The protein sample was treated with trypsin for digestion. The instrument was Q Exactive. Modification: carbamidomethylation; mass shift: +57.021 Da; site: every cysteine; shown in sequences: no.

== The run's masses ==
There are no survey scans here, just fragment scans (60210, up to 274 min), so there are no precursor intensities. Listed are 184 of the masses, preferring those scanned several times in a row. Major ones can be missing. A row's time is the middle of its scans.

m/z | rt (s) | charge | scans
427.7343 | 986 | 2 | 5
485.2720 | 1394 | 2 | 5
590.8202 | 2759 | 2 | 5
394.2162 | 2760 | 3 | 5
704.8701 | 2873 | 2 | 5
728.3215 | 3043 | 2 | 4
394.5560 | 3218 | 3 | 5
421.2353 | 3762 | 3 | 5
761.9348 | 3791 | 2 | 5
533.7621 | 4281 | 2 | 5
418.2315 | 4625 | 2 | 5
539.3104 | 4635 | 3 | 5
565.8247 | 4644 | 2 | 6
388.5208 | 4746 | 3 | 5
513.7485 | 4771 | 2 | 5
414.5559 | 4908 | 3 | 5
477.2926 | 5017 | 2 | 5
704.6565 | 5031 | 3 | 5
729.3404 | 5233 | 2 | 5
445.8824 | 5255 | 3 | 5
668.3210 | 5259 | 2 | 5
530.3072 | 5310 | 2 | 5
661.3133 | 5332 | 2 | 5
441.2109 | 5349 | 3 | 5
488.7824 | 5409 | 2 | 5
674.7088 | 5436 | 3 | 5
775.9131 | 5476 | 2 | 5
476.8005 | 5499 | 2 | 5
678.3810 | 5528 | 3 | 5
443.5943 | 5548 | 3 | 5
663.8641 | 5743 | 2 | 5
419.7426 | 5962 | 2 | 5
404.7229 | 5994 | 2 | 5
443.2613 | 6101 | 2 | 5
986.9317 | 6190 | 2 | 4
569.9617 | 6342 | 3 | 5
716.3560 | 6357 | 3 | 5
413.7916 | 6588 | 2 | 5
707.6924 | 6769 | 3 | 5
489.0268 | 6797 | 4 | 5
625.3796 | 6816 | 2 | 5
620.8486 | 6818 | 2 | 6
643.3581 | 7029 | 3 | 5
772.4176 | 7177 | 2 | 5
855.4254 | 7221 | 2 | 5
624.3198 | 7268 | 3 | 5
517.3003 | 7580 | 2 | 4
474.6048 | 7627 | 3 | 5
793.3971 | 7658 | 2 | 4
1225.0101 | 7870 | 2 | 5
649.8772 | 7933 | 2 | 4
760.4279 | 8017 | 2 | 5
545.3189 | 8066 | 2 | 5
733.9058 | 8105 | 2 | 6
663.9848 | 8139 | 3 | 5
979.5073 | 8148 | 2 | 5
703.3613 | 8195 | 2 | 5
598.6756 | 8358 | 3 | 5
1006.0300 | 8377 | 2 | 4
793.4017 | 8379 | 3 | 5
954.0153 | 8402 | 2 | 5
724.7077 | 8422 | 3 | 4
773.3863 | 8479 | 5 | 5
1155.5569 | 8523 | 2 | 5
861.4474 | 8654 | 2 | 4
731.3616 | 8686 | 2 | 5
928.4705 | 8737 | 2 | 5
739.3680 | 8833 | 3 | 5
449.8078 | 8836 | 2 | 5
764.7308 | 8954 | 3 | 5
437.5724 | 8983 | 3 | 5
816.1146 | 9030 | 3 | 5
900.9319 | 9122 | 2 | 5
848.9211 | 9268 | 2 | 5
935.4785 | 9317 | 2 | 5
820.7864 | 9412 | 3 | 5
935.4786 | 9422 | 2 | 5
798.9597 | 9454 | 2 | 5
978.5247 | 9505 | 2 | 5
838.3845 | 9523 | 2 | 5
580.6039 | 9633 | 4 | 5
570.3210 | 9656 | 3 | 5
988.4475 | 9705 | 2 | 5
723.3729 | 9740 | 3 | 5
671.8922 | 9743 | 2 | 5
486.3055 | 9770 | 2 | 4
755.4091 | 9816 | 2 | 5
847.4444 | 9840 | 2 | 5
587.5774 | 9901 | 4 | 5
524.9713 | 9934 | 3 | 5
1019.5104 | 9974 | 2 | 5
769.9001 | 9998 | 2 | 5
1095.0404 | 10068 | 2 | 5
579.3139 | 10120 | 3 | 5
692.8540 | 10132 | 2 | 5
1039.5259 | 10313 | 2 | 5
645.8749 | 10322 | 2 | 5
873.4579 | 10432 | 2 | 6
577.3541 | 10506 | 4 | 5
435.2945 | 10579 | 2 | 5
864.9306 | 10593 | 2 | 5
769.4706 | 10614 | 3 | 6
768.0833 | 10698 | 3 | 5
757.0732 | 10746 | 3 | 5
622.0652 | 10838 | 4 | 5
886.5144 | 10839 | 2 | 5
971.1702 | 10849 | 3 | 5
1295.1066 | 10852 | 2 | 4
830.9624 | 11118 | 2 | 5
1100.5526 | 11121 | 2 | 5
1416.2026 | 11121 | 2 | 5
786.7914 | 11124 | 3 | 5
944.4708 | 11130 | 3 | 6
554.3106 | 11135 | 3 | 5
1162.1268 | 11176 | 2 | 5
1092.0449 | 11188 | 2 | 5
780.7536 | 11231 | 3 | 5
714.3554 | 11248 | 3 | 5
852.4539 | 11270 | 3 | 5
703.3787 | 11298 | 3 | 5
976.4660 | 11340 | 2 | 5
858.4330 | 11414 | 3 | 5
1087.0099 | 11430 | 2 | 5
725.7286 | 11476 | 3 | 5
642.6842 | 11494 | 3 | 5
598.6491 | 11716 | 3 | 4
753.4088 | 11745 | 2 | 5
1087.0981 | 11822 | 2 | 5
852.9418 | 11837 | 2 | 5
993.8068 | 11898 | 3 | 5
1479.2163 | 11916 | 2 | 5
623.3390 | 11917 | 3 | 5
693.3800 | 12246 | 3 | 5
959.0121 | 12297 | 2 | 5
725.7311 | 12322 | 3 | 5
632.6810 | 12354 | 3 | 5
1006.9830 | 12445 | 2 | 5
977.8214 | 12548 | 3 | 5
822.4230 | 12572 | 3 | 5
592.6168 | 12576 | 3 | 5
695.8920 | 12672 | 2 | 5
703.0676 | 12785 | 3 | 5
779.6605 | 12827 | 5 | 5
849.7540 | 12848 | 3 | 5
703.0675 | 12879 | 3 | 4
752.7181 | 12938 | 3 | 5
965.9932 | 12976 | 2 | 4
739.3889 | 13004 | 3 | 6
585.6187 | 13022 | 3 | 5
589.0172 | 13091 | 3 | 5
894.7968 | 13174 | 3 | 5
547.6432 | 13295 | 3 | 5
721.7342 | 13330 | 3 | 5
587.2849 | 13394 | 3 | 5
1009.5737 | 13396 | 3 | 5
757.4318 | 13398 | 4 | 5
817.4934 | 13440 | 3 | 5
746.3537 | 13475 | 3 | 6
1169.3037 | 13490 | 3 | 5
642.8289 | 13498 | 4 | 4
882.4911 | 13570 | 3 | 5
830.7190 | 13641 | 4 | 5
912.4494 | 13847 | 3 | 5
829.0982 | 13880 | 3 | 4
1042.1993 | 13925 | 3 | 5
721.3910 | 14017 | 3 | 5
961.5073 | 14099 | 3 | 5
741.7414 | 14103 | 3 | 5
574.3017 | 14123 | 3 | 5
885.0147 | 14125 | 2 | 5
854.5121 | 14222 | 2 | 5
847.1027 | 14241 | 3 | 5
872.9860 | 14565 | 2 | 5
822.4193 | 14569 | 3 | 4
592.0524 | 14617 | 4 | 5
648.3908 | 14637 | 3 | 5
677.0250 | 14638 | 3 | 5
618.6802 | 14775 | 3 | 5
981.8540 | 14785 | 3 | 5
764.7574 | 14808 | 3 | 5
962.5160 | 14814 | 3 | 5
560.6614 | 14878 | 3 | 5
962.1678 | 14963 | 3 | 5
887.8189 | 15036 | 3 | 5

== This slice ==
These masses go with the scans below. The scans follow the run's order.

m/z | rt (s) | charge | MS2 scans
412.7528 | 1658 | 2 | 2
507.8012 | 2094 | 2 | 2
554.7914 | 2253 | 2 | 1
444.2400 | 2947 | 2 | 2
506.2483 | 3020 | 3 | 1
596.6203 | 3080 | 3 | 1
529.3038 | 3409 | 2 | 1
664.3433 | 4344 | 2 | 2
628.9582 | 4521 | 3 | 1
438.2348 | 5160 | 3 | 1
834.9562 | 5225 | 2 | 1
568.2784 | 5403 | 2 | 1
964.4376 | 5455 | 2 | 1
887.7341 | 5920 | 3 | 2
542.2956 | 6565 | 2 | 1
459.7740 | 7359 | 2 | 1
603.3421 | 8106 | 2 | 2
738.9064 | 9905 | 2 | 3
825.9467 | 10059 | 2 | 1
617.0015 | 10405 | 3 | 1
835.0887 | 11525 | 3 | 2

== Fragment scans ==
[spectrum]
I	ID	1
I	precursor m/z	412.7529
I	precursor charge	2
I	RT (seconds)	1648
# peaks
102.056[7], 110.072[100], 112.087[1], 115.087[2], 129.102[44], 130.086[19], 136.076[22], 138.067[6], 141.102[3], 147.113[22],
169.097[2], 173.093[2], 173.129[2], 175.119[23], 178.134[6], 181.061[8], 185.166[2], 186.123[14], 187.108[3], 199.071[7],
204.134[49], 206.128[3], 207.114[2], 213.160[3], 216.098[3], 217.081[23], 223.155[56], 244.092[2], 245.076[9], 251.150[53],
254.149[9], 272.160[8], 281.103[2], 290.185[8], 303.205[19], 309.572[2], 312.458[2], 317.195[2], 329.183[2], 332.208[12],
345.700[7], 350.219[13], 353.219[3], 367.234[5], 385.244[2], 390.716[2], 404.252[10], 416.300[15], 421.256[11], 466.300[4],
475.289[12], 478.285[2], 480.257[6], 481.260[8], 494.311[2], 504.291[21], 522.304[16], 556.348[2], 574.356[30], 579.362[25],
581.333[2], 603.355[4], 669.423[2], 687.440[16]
Fragment annotation: y1 at 147.11; y2 at 204.13; y3 at 303.21; y4 at 404.25; y5 at 475.29; y6 at 574.36; y7 at 687.44; b2 at 251.15; b3 at 350.22; b4 at 421.26; b5 at 522.30; y1-H2O at 129.10; y1-NH3 at 130.09; y2-H2O at 186.12; y2-NH3 at 187.11; y6-H2O at 556.35; b3-H2O at 332.21; b5-H2O at 504.29; a2 at 223.16; a5 at 494.31; internal AT at 173.09; internal LV-CO at 185.17; internal LV at 213.16; internal VAT-H2O at 254.15; internal VAT at 272.16; internal ATVG at 329.18; internal LVAT at 385.24; immonium H at 110.07
Candidate: HLVATVGK
Assignment confidence: 0.98

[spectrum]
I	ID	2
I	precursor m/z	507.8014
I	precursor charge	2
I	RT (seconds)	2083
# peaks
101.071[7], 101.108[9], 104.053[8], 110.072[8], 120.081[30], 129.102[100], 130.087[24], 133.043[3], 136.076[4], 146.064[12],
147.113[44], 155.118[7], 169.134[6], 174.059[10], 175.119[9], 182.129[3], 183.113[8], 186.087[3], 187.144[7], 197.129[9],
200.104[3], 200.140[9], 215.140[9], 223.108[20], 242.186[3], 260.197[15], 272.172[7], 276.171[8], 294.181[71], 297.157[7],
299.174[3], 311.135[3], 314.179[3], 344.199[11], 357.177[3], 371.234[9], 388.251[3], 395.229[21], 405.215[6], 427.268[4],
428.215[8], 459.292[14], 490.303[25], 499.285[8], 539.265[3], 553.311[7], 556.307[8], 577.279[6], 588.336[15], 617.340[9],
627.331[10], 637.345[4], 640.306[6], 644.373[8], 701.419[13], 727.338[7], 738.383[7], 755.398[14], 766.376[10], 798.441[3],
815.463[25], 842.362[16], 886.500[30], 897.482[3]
Fragment annotation: y1 at 147.11; y2 at 260.20; y3 at 388.25; y4 at 459.29; y5 at 588.34; y6 at 701.42; y7 at 815.46; y8 at 886.50; b2 at 200.14; b3 at 314.18; b4 at 427.27; b5 at 556.31; b7 at 755.40; y1-H2O at 129.10; y1-NH3 at 130.09; y2-H2O at 242.19; y3-NH3 at 371.23; y7-NH3 at 798.44; b2-H2O at 182.13; b2-NH3 at 183.11; b3-NH3 at 297.16; b7-NH3 at 738.38; a1 at 101.11; parent-NH3²⁺ at 499.29; internal NIE at 357.18; internal ANIE at 428.22; immonium Q at 101.07
Candidate: KANIEAQLK
Assignment confidence: 0.99

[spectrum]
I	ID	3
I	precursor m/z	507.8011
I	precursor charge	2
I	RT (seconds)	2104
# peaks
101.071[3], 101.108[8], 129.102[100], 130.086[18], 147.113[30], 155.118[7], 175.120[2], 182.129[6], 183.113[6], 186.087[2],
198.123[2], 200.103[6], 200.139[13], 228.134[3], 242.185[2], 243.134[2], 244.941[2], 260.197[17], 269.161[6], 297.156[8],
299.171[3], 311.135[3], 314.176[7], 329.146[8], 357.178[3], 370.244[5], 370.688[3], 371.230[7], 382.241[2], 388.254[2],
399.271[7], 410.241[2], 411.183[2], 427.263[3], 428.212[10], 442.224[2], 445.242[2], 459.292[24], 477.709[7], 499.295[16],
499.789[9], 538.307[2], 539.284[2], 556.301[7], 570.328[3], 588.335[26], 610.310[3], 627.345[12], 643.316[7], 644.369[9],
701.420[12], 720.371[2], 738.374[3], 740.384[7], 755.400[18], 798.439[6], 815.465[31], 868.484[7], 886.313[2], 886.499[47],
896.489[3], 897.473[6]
The same precursor as scan 2 and at about the same time. Recurring here: that scan's y1, y2, y3, y4, y5, y6, y7 and y8.
Fragment annotation: y1 at 147.11; y2 at 260.20; y3 at 388.25; y4 at 459.29; y5 at 588.34; y6 at 701.42; y7 at 815.47; y8 at 886.50; b2 at 200.14; b4 at 427.26; b6 at 627.35; b6²⁺ at 314.18; b7 at 755.40; b8 at 868.48; y1-H2O at 129.10; y1-NH3 at 130.09; y2-H2O at 242.19; y3-H2O at 370.24; y3-NH3 at 371.23; y5-H2O at 570.33; y7-NH3 at 798.44; b2-H2O at 182.13; b2-NH3 at 183.11; b3-NH3 at 297.16; b4-NH3 at 410.24; b5-NH3 at 539.28; b7-NH3 at 738.37; a1 at 101.11; a4 at 399.27; internal AN at 186.09; internal AQ at 200.10; internal NI at 228.13; internal IE at 243.13; internal ANI at 299.17; internal EAQ-H2O at 311.14; internal EAQ at 329.15; internal NIE at 357.18; internal ANIE at 428.21; immonium Q at 101.07
Candidate: KANIEAQLK
Assignment confidence: 0.99

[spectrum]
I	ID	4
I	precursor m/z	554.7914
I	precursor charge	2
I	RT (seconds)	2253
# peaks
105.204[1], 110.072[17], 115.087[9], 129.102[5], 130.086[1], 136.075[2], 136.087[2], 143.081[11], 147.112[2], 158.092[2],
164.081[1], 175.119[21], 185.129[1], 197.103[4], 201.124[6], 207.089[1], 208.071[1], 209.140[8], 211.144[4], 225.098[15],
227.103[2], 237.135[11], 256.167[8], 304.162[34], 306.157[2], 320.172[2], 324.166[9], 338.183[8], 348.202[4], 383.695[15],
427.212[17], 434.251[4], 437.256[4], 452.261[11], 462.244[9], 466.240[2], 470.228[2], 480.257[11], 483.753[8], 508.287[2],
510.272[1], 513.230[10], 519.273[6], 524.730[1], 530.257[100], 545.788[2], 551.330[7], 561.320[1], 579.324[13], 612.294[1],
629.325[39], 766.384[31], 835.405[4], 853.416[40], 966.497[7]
Fragment annotation: y1 at 175.12; y2 at 304.16; y4 at 530.26; y5 at 629.33; y6 at 766.38; y6²⁺ at 383.70; y7 at 853.42; y7²⁺ at 427.21; y8 at 966.50; y8²⁺ at 483.75; y9²⁺ at 519.27; b2 at 143.08; b3 at 256.17; b5 at 480.26; b6 at 579.32; y1-NH3 at 158.09; y4-NH3 at 513.23; y5-NH3 at 612.29; y5-H2O²⁺ at 306.16; y7-H2O at 835.41; y9-H2O²⁺ at 510.27; b5-H2O at 462.24; b6-H2O at 561.32; a2 at 115.09; a5 at 452.26; a6 at 551.33; parent-H2O²⁺ at 545.79; internal AL at 185.13; internal SH-CO at 197.10; internal LS at 201.12; internal SH-H2O at 207.09; internal HV-CO at 209.14; internal SH at 225.10; internal PE at 227.10; internal HV at 237.14; internal LSH-H2O at 320.17; internal SHV at 324.17; internal LSH at 338.18; immonium H at 110.07
Candidate: AALSHVPEER
Assignment confidence: 0.99

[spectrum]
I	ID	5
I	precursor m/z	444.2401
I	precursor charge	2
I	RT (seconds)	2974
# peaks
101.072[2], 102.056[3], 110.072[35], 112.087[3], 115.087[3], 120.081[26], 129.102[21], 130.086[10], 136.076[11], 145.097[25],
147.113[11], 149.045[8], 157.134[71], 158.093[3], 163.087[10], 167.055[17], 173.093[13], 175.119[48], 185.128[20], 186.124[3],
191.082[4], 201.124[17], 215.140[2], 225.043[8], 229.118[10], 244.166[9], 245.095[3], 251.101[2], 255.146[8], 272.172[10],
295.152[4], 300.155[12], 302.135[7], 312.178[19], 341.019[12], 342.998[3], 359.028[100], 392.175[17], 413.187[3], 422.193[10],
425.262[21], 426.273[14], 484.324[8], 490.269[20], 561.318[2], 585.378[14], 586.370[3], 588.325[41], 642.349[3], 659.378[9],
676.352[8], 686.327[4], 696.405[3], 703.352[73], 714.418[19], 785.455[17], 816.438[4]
Fragment annotation: y1 at 175.12; y2 at 312.18; y3 at 425.26; y4 at 588.33; y5 at 703.35; y6 at 816.44; b2 at 185.13; b3 at 300.16; y1-NH3 at 158.09; y2-NH3 at 295.15; y5-NH3 at 686.33; a2 at 157.13; internal LD-CO at 201.12; internal LD at 229.12; immonium H at 110.07; immonium R-NH3 at 112.09; immonium Y at 136.08
Candidate: ALDYLHR
Assignment confidence: 0.90
Other candidates: AIDYLHR - 0.05

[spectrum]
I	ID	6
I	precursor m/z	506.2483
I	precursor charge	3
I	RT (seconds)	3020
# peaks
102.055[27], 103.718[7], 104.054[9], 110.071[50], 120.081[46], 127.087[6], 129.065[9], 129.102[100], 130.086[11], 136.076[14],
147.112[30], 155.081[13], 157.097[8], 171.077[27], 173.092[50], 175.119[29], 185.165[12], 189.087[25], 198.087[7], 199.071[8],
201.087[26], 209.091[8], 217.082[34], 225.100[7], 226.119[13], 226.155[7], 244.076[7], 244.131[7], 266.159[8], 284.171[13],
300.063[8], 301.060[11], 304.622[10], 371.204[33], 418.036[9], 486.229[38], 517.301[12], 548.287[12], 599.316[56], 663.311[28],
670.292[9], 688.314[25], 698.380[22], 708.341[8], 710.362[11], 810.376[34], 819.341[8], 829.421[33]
Fragment annotation: y1 at 147.11; y2 at 284.17; y3 at 371.20; y4 at 486.23; y5 at 599.32; y6 at 698.38; y7 at 829.42; y12²⁺ at 708.34; b2 at 217.08; b6 at 688.31; y1-H2O at 129.10; y1-NH3 at 130.09; y2-H2O at 266.16; b2-H2O at 199.07; a2 at 189.09; internal SH at 225.10; immonium E at 102.06; immonium M at 104.05; immonium H at 110.07
Candidate: TDEDKVMVLDSHK
Assignment confidence: 0.99

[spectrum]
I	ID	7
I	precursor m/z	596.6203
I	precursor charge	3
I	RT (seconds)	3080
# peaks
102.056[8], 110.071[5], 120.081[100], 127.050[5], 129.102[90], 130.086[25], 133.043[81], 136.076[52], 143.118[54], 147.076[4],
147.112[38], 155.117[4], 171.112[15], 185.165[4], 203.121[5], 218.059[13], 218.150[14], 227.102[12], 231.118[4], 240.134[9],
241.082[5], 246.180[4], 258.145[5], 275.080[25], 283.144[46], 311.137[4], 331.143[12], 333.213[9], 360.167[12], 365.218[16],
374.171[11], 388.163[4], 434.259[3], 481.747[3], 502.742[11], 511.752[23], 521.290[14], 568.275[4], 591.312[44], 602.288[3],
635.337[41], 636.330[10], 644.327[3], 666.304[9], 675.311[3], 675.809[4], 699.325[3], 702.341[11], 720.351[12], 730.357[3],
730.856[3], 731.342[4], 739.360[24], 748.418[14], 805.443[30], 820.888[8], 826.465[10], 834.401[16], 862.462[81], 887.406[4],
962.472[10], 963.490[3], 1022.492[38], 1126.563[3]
Fragment annotation: no ion series assigned
Candidate: unidentified

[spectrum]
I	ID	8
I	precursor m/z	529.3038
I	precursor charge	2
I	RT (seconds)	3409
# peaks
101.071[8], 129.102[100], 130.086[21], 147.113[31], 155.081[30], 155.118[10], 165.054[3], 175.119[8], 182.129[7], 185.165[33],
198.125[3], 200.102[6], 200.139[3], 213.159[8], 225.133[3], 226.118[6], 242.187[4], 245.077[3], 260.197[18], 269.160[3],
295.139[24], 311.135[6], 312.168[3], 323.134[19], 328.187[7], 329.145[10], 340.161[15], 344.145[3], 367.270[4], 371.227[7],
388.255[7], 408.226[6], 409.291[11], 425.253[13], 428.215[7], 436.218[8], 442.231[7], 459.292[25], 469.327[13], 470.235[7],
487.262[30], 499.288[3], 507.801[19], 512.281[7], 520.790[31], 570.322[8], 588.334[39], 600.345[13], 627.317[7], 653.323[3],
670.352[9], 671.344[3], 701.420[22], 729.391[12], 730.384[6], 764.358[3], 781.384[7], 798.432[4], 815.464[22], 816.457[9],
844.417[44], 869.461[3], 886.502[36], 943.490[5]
Against scan 2, the neutral mass is about 43.00 Da heavier. Shared peaks include scan 2's y1, y2, y3, y4, y5, y6, y7 and y8.
Fragment annotation: y1 at 147.11; y2 at 260.20; y3 at 388.26; y4 at 459.29; y5 at 588.33; y6 at 701.42; y7 at 815.46; y8 at 886.50; b6 at 670.35; y1-H2O at 129.10; y1-NH3 at 130.09; y2-H2O at 242.19; y3-NH3 at 371.23; y5-H2O at 570.32; y7-NH3 at 798.43; b2-H2O at 225.13; b2-NH3 at 226.12; b3-NH3 at 340.16; b6-NH3 at 653.32; b7-NH3 at 781.38; parent-NH3²⁺ at 520.79; internal EAQ-H2O at 311.14; internal EAQ at 329.15; internal ANIE at 428.22; internal IEAQ at 442.23; immonium Q at 101.07
Candidate: (+43.01)-KANIEAQLK
Assignment confidence: 0.90

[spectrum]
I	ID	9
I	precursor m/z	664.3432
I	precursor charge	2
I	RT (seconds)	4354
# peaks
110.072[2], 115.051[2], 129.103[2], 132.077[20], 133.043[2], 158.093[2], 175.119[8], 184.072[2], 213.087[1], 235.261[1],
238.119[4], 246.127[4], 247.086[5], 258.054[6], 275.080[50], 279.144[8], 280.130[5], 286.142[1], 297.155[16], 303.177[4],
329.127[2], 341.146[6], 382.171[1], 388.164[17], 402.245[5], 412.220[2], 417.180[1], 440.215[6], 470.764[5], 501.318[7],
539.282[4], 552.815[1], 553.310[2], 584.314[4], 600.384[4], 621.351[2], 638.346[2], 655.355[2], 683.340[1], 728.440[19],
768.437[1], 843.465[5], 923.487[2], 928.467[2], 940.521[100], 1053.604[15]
Fragment annotation: y1 at 175.12; y2 at 303.18; y3 at 402.25; y4 at 501.32; y5 at 600.38; y6 at 728.44; y7 at 843.47; y8 at 940.52; y8²⁺ at 470.76; y9 at 1053.60; b2 at 275.08; b3 at 388.16; y1-NH3 at 158.09; y8-NH3 at 923.49; b2-NH3 at 258.05; a2 at 247.09; internal PD at 213.09; internal PDQ at 341.15; internal PDQV at 440.22; internal PDQVV at 539.28; internal PDQVVV at 638.35; immonium C(cam) at 133.04
Candidate: NCLPDQVVVQR
Assignment confidence: 0.99

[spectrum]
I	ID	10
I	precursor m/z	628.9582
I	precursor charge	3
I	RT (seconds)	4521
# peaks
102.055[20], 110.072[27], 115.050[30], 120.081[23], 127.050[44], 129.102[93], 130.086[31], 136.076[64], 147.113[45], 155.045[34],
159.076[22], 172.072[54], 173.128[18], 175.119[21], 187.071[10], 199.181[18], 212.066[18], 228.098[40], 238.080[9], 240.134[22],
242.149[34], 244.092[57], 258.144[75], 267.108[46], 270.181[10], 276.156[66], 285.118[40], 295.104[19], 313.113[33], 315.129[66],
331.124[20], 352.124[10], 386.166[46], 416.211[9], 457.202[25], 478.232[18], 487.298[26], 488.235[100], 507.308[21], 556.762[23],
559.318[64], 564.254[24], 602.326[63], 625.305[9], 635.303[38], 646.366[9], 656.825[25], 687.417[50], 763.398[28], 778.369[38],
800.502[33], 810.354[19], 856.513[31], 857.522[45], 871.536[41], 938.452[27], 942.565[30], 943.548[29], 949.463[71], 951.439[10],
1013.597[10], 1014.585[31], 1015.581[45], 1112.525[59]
Fragment annotation: y1 at 147.11; y2 at 276.16; y4 at 488.24; y5 at 635.30; y6 at 763.40; y8 at 949.46; y9 at 1112.53; y9²⁺ at 556.76; y11²⁺ at 656.83; y14²⁺ at 778.37; b2 at 172.07; y1-H2O at 129.10; y1-NH3 at 130.09; y2-H2O at 258.14; b2-NH3 at 155.05; b3-NH3 at 212.07; b4-NH3 at 313.11; internal GGE at 244.09; internal GGES at 331.12; internal YGEK at 478.23; immonium E at 102.06; immonium F at 120.08; immonium Y at 136.08
Candidate: GNGTGGESIYGEKFPDEK
Assignment confidence: 0.99

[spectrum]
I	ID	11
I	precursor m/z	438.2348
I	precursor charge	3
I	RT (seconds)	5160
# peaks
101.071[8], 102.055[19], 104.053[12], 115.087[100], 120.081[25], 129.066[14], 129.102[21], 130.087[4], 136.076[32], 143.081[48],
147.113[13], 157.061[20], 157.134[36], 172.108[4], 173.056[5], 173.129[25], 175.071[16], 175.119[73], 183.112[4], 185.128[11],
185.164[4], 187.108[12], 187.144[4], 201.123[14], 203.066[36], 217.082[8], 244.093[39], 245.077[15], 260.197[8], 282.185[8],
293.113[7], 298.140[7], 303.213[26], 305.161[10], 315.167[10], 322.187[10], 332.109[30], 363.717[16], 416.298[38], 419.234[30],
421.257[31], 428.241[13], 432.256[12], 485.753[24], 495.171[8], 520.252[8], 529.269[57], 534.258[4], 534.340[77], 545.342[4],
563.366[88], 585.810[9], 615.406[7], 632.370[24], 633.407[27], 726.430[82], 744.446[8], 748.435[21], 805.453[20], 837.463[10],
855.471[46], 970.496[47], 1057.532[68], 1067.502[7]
Fragment annotation: y1 at 175.12; y3 at 416.30; y4 at 563.37; y4²⁺ at 282.19; y5 at 726.43; y5²⁺ at 363.72; y6 at 855.47; y6²⁺ at 428.24; y7 at 970.50; y7²⁺ at 485.75; y8 at 1057.53; y8²⁺ at 529.27; y9²⁺ at 585.81; b2 at 143.08; y6-H2O at 837.46; y6-H2O²⁺ at 419.23; a2 at 115.09; internal AL-CO at 157.13; internal LS-CO at 173.13; internal SD-CO at 175.07; internal LS-H2O at 183.11; internal AL at 185.13; internal LS at 201.12; internal SD at 203.07; internal DE-CO at 217.08; internal DE at 245.08; internal EY at 293.11; internal SDE at 332.11; internal SDEY at 495.17; immonium E at 102.06; immonium F at 120.08; immonium Y at 136.08
Candidate: AALSDEYFVK(+14.02)R
Assignment confidence: 0.45

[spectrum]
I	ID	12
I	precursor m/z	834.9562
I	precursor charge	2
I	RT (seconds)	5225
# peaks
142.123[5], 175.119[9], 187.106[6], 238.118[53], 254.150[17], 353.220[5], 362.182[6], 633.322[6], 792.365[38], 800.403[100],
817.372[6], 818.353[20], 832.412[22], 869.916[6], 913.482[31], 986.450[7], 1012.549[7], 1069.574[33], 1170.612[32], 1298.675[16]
Fragment annotation: y1 at 175.12; y8 at 800.40; y9 at 913.48; y10 at 1012.55; y11 at 1069.57; y12 at 1170.61; y13 at 1298.68; b3-H2O at 254.15; b4-H2O at 353.22; internal SV at 187.11
Candidate: ALSVQTGVIPQANGSAR
Assignment confidence: 0.90

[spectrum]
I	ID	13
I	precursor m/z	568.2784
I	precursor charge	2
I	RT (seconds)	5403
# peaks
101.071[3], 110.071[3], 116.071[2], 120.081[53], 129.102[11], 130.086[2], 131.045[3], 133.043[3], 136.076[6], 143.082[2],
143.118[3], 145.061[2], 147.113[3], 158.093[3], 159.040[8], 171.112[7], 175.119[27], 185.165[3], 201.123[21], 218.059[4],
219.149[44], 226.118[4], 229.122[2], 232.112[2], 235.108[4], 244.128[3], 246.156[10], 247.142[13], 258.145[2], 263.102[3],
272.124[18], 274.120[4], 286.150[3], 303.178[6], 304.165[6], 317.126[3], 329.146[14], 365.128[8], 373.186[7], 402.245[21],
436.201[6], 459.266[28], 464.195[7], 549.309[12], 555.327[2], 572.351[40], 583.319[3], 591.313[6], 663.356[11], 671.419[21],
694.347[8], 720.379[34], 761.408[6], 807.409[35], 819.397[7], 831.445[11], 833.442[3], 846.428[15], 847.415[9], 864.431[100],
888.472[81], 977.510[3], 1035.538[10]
Fragment annotation: y1 at 175.12; y2 at 246.16; y4 at 402.25; y5 at 549.31; y6 at 663.36; y7 at 720.38; y8 at 807.41; y9 at 864.43; y10 at 977.51; b1 at 159.04; b2 at 272.12; b3 at 329.15; y1-NH3 at 158.09; y9-H2O at 846.43; a1 at 131.05; a2 at 244.13; internal IG-CO at 143.12; internal GS at 145.06; internal IG at 171.11; internal IGS at 258.15; internal FGV at 304.17; immonium F at 120.08
Candidate: (+43.01)-DIGSGNFGVAR
Assignment confidence: 0.85

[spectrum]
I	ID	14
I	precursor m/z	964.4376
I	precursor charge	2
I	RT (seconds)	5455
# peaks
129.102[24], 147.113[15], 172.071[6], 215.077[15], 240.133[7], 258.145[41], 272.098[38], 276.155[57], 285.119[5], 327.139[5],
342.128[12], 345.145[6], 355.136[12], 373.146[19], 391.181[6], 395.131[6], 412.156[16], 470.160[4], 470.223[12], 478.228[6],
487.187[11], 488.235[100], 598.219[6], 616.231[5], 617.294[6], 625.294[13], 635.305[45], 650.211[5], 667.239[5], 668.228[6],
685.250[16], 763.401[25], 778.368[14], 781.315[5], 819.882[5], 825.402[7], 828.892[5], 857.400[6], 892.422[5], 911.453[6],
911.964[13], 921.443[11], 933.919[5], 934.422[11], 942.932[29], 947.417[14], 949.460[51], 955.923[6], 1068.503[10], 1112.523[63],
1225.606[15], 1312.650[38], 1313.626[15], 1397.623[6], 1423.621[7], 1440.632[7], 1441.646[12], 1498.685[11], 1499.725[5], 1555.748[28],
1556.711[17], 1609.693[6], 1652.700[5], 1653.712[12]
Relative to scan 10, this peptide measures about 43.01 Da heavier. The peaks in common include scan 10's y1, y2, y4, y5, y6, y8, y9 and y14²⁺. Moved by the same mass: that scan's b2 to 215.08.
Fragment annotation: y1 at 147.11; y2 at 276.16; y3 at 391.18; y4 at 488.24; y5 at 635.31; y6 at 763.40; y8 at 949.46; y9 at 1112.52; y10 at 1225.61; y11 at 1312.65; y13 at 1498.69; y14²⁺ at 778.37; y15²⁺ at 828.89; y16²⁺ at 857.40; b2 at 215.08; b3 at 272.10; b4 at 373.15; b6 at 487.19; b7 at 616.23; b14 at 1440.63; b16 at 1652.70; y1-H2O at 129.10; y2-H2O at 258.15; y4-H2O at 470.22; y5-H2O at 617.29; y15-H2O²⁺ at 819.88; b4-H2O at 355.14; b5-H2O at 412.16; b6-NH3 at 470.16; b7-H2O at 598.22; b8-H2O at 685.25; b14-NH3 at 1423.62; parent-NH3²⁺ at 955.92; internal NG at 172.07; internal PDE at 342.13; internal YGEK at 478.23
Candidate: (+43.01)-GNGTGGESIYGEKFPDEK
Assignment confidence: 0.80

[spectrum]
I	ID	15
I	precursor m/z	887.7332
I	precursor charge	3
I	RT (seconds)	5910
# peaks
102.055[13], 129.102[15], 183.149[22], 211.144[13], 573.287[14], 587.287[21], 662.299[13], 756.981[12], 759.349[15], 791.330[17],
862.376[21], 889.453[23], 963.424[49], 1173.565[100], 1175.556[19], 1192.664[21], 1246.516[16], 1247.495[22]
Fragment annotation: y5 at 662.30; y6 at 791.33; y7 at 862.38; y8 at 963.42; y10 at 1173.57; y10²⁺ at 587.29; b5 at 573.29; b7 at 759.35; b11 at 1246.52; y1-H2O at 129.10; internal PL-CO at 183.15; internal PL at 211.14; immonium E at 102.06
Candidate: KDTIDGEDEDQLEPLTAEEQEEK
Assignment confidence: 0.90

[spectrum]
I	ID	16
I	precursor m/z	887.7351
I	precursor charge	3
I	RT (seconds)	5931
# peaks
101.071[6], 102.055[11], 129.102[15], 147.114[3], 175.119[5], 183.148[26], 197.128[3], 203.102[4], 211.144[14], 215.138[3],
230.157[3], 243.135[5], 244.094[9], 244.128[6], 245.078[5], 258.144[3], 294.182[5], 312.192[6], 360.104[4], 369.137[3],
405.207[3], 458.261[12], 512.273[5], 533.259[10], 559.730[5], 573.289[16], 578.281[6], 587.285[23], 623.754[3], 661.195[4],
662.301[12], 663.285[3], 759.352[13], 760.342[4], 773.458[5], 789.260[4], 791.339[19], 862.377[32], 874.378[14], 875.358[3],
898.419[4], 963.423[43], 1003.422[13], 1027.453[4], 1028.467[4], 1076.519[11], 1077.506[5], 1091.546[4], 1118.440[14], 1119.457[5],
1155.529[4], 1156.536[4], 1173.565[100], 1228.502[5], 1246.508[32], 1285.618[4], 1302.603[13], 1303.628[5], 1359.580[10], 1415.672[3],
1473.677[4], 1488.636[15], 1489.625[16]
The same precursor as scan 15 and at about the same time. The peaks in common include that scan's b7, b11, y5, y6, y7, y8, y10 and y10²⁺.
Fragment annotation: y1 at 147.11; y3²⁺ at 203.10; y4 at 533.26; y5 at 662.30; y6 at 791.34; y7 at 862.38; y8 at 963.42; y9 at 1076.52; y10 at 1173.57; y10²⁺ at 587.29; y11 at 1302.60; y12 at 1415.67; b2 at 244.13; b4 at 458.26; b5 at 573.29; b7 at 759.35; b8 at 874.38; b9 at 1003.42; b10 at 1118.44; b10²⁺ at 559.73; b11 at 1246.51; b11²⁺ at 623.75; b12 at 1359.58; b13 at 1488.64; y1-H2O at 129.10; y2-H2O at 258.14; y10-NH3 at 1156.54; y10-H2O²⁺ at 578.28; b11-H2O at 1228.50; internal PL-CO at 183.15; internal TI-H2O at 197.13; internal PL at 211.14; internal TI at 215.14; internal LE at 243.14; internal DQ at 244.09; internal ED at 245.08; internal PLT-H2O at 294.18; internal PLT at 312.19; internal DED at 360.10; internal PLTAE at 512.27; immonium Q at 101.07; immonium E at 102.06
Candidate: KDTIDGEDEDQLEPLTAEEQEEK
Assignment confidence: 0.99

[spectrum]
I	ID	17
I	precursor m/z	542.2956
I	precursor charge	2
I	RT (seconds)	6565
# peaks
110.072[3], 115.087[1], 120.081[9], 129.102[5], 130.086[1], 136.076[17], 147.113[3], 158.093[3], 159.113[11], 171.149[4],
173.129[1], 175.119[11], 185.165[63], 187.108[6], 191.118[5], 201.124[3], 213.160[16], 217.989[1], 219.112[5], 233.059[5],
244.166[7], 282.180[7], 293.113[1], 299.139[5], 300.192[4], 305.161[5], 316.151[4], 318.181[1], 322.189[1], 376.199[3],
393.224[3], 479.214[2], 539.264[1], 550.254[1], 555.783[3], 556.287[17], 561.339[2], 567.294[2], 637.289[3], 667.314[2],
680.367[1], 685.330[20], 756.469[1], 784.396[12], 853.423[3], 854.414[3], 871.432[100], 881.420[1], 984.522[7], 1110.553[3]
Fragment annotation: y1 at 175.12; y2 at 322.19; y3 at 393.22; y4 at 556.29; y5 at 685.33; y6 at 784.40; y7 at 871.43; y8 at 984.52; b2 at 213.16; b3 at 300.19; y1-NH3 at 158.09; y2-NH3 at 305.16; y3-NH3 at 376.20; y4-NH3 at 539.26; y5-H2O at 667.31; y7-H2O at 853.42; b3-H2O at 282.18; a2 at 185.17; internal SV-CO at 159.11; internal IS-CO at 173.13; internal SV at 187.11; internal AF-CO at 191.12; internal IS at 201.12; internal AF at 219.11; internal EY at 293.11; internal SVE at 316.15; internal SVEY at 479.21; immonium F at 120.08; immonium Y at 136.08
Candidate: VISVEYAFR
Assignment confidence: 0.99

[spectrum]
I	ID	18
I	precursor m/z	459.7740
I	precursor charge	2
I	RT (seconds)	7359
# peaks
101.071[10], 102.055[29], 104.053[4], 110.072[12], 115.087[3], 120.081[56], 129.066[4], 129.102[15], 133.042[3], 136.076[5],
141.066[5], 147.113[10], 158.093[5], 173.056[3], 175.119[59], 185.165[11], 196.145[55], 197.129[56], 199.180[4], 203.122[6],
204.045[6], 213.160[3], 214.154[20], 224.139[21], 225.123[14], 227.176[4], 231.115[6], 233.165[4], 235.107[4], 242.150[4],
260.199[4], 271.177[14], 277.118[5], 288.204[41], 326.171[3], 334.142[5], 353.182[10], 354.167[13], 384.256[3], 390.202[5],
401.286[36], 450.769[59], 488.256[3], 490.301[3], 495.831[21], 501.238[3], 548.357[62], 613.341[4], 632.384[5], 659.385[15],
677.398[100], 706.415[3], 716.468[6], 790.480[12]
Fragment annotation: y1 at 175.12; y2 at 288.20; y3 at 401.29; y4 at 548.36; y5 at 677.40; y6 at 790.48; b2 at 242.15; y1-NH3 at 158.09; y2-NH3 at 271.18; y3-NH3 at 384.26; y5-H2O at 659.39; b2-H2O at 224.14; b2-NH3 at 225.12; b3-H2O at 353.18; b3-NH3 at 354.17; b4-NH3 at 501.24; b5-H2O at 613.34; a1 at 101.07; a2 at 214.15; parent-H2O²⁺ at 450.77; internal LL-CO at 199.18; internal LL at 227.18; internal EF at 277.12; internal LEF at 390.20; immonium E at 102.06; immonium F at 120.08
Candidate: QLEFLLR
Assignment confidence: 0.95

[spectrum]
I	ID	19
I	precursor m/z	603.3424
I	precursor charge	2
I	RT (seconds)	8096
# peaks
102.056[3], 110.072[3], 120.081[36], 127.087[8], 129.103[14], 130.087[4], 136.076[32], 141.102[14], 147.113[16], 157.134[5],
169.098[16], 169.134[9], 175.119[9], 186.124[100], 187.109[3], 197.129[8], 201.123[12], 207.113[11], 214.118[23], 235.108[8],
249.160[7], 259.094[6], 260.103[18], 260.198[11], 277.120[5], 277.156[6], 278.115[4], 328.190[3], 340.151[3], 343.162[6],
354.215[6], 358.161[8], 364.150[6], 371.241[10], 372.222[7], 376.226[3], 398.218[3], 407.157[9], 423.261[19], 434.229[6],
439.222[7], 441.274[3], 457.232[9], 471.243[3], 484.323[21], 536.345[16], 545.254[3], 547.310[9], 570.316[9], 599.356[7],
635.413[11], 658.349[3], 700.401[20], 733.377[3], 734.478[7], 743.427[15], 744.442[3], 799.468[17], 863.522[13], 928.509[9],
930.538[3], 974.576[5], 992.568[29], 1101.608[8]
Fragment annotation: y1 at 147.11; y2 at 260.20; y3 at 423.26; y4 at 536.35; y5 at 635.41; y6 at 734.48; y7 at 863.52; y8 at 992.57; b2 at 214.12; b3 at 343.16; y1-H2O at 129.10; y1-NH3 at 130.09; a2 at 186.12; internal LY-CO at 249.16; internal EE at 259.09; internal LY at 277.16; internal EVV at 328.19; internal VEE-H2O at 340.15; internal VEE at 358.16; internal VLY at 376.23; internal EVVL at 441.27; internal VEEV at 457.23; immonium E at 102.06; immonium Y at 136.08
Candidate: NVEEVVLYLK
Assignment confidence: 0.99

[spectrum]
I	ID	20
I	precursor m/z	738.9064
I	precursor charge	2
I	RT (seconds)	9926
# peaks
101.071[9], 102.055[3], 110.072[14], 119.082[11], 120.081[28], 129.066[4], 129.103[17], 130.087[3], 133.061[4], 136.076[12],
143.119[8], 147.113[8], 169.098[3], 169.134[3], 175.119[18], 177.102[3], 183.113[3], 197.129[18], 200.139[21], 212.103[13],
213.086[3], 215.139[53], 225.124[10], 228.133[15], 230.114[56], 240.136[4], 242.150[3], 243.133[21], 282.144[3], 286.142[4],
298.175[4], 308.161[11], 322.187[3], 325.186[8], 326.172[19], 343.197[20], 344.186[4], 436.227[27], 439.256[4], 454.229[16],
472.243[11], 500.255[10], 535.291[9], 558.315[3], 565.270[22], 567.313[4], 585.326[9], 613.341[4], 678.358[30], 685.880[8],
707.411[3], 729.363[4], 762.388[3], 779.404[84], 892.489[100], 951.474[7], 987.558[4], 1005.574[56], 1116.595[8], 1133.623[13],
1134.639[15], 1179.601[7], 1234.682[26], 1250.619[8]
Fragment annotation: y1 at 175.12; y2 at 322.19; y3 at 436.23; y4 at 565.27; y5 at 678.36; y6 at 779.40; y7 at 892.49; y8 at 1005.57; y9 at 1133.62; y9²⁺ at 567.31; y10 at 1234.68; b2 at 243.13; b3 at 344.19; b4 at 472.24; b5 at 585.33; y6-NH3 at 762.39; y8-H2O at 987.56; y9-NH3 at 1116.60; y9-H2O²⁺ at 558.32; b2-H2O at 225.12; b3-H2O at 326.17; b4-H2O at 454.23; a1 at 102.06; a2 at 215.14; internal TQ-H2O at 212.10; internal TQ at 230.11; internal QL at 242.15; internal ITQ-H2O at 325.19; internal ITQ at 343.20; immonium Q at 101.07; immonium F at 120.08
Candidate: EITQLLTLENFR
Assignment confidence: 0.99

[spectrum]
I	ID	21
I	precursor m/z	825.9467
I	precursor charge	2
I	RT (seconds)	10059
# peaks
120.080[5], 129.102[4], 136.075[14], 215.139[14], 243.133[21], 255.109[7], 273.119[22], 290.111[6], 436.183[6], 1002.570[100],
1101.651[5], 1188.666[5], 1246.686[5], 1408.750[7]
Fragment annotation: y9 at 1002.57; y10 at 1101.65; y11 at 1188.67; y13 at 1408.75; b2 at 243.13; a2 at 215.14; immonium F at 120.08; immonium Y at 136.08
Candidate: IEYGSVPAFALLQSR
Assignment confidence: 0.90

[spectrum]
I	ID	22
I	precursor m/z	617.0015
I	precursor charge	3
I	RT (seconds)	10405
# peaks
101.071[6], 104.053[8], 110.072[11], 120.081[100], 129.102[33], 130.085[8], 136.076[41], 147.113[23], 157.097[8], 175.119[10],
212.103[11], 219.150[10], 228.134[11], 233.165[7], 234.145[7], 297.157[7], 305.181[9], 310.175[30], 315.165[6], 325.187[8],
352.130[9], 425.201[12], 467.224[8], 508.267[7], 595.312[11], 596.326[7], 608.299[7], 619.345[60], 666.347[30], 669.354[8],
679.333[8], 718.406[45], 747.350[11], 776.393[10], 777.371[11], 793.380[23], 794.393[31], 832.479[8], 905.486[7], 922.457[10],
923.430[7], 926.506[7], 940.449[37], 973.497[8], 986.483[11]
Fragment annotation: y1 at 147.11; y2 at 234.15; y3 at 305.18; y7 at 619.35; y7²⁺ at 310.18; y8 at 718.41; b3 at 352.13; b7 at 747.35; y1-H2O at 129.10; y1-NH3 at 130.09; internal NLS-H2O at 297.16; internal NLS at 315.17; internal PNL at 325.19; immonium M at 104.05; immonium Y at 136.08
Candidate: MGYIAPNLSAIVGSAVASK
Assignment confidence: 0.90

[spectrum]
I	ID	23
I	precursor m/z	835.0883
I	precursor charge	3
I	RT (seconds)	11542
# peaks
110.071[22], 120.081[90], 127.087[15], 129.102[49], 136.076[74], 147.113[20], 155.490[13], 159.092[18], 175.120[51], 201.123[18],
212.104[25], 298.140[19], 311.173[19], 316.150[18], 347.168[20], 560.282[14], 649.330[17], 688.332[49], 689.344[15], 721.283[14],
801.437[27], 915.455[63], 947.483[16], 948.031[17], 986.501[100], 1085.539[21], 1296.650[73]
Fragment annotation: y1 at 175.12; y3 at 347.17; y5 at 560.28; y6 at 688.33; y7 at 801.44; y8 at 915.46; y9 at 986.50; y12 at 1296.65; b2 at 201.12; b3 at 316.15; b8 at 947.48; y19-H2O²⁺ at 1085.54; b3-H2O at 298.14; internal PN at 212.10; internal PNV at 311.17; immonium F at 120.08
Candidate: LSDIEEFILM(+15.99)PNVANLQNVGDR
Assignment confidence: 0.99

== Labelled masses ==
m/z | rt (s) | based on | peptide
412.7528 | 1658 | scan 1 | HLVATVGK
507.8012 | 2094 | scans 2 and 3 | KANIEAQLK
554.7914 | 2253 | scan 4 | AALSHVPEER
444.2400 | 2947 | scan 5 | ALDYLHR
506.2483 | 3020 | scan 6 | TDEDKVMVLDSHK
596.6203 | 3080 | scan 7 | unlabelled
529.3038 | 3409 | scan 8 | (+43.01)-KANIEAQLK
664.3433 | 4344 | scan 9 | NCLPDQVVVQR
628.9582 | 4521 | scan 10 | GNGTGGESIYGEKFPDEK
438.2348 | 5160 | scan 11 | AALSDEYFVK(+14.02)R (only a guess)
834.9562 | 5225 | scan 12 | ALSVQTGVIPQANGSAR
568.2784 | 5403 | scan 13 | (+43.01)-DIGSGNFGVAR
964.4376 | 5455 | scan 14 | (+43.01)-GNGTGGESIYGEKFPDEK (uncertain)
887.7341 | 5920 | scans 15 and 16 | KDTIDGEDEDQLEPLTAEEQEEK
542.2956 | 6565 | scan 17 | VISVEYAFR
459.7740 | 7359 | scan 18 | QLEFLLR
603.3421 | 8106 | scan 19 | NVEEVVLYLK
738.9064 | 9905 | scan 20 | EITQLLTLENFR
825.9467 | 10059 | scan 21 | IEYGSVPAFALLQSR
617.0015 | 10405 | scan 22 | MGYIAPNLSAIVGSAVASK
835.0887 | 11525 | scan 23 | LSDIEEFILM(+15.99)PNVANLQNVGDR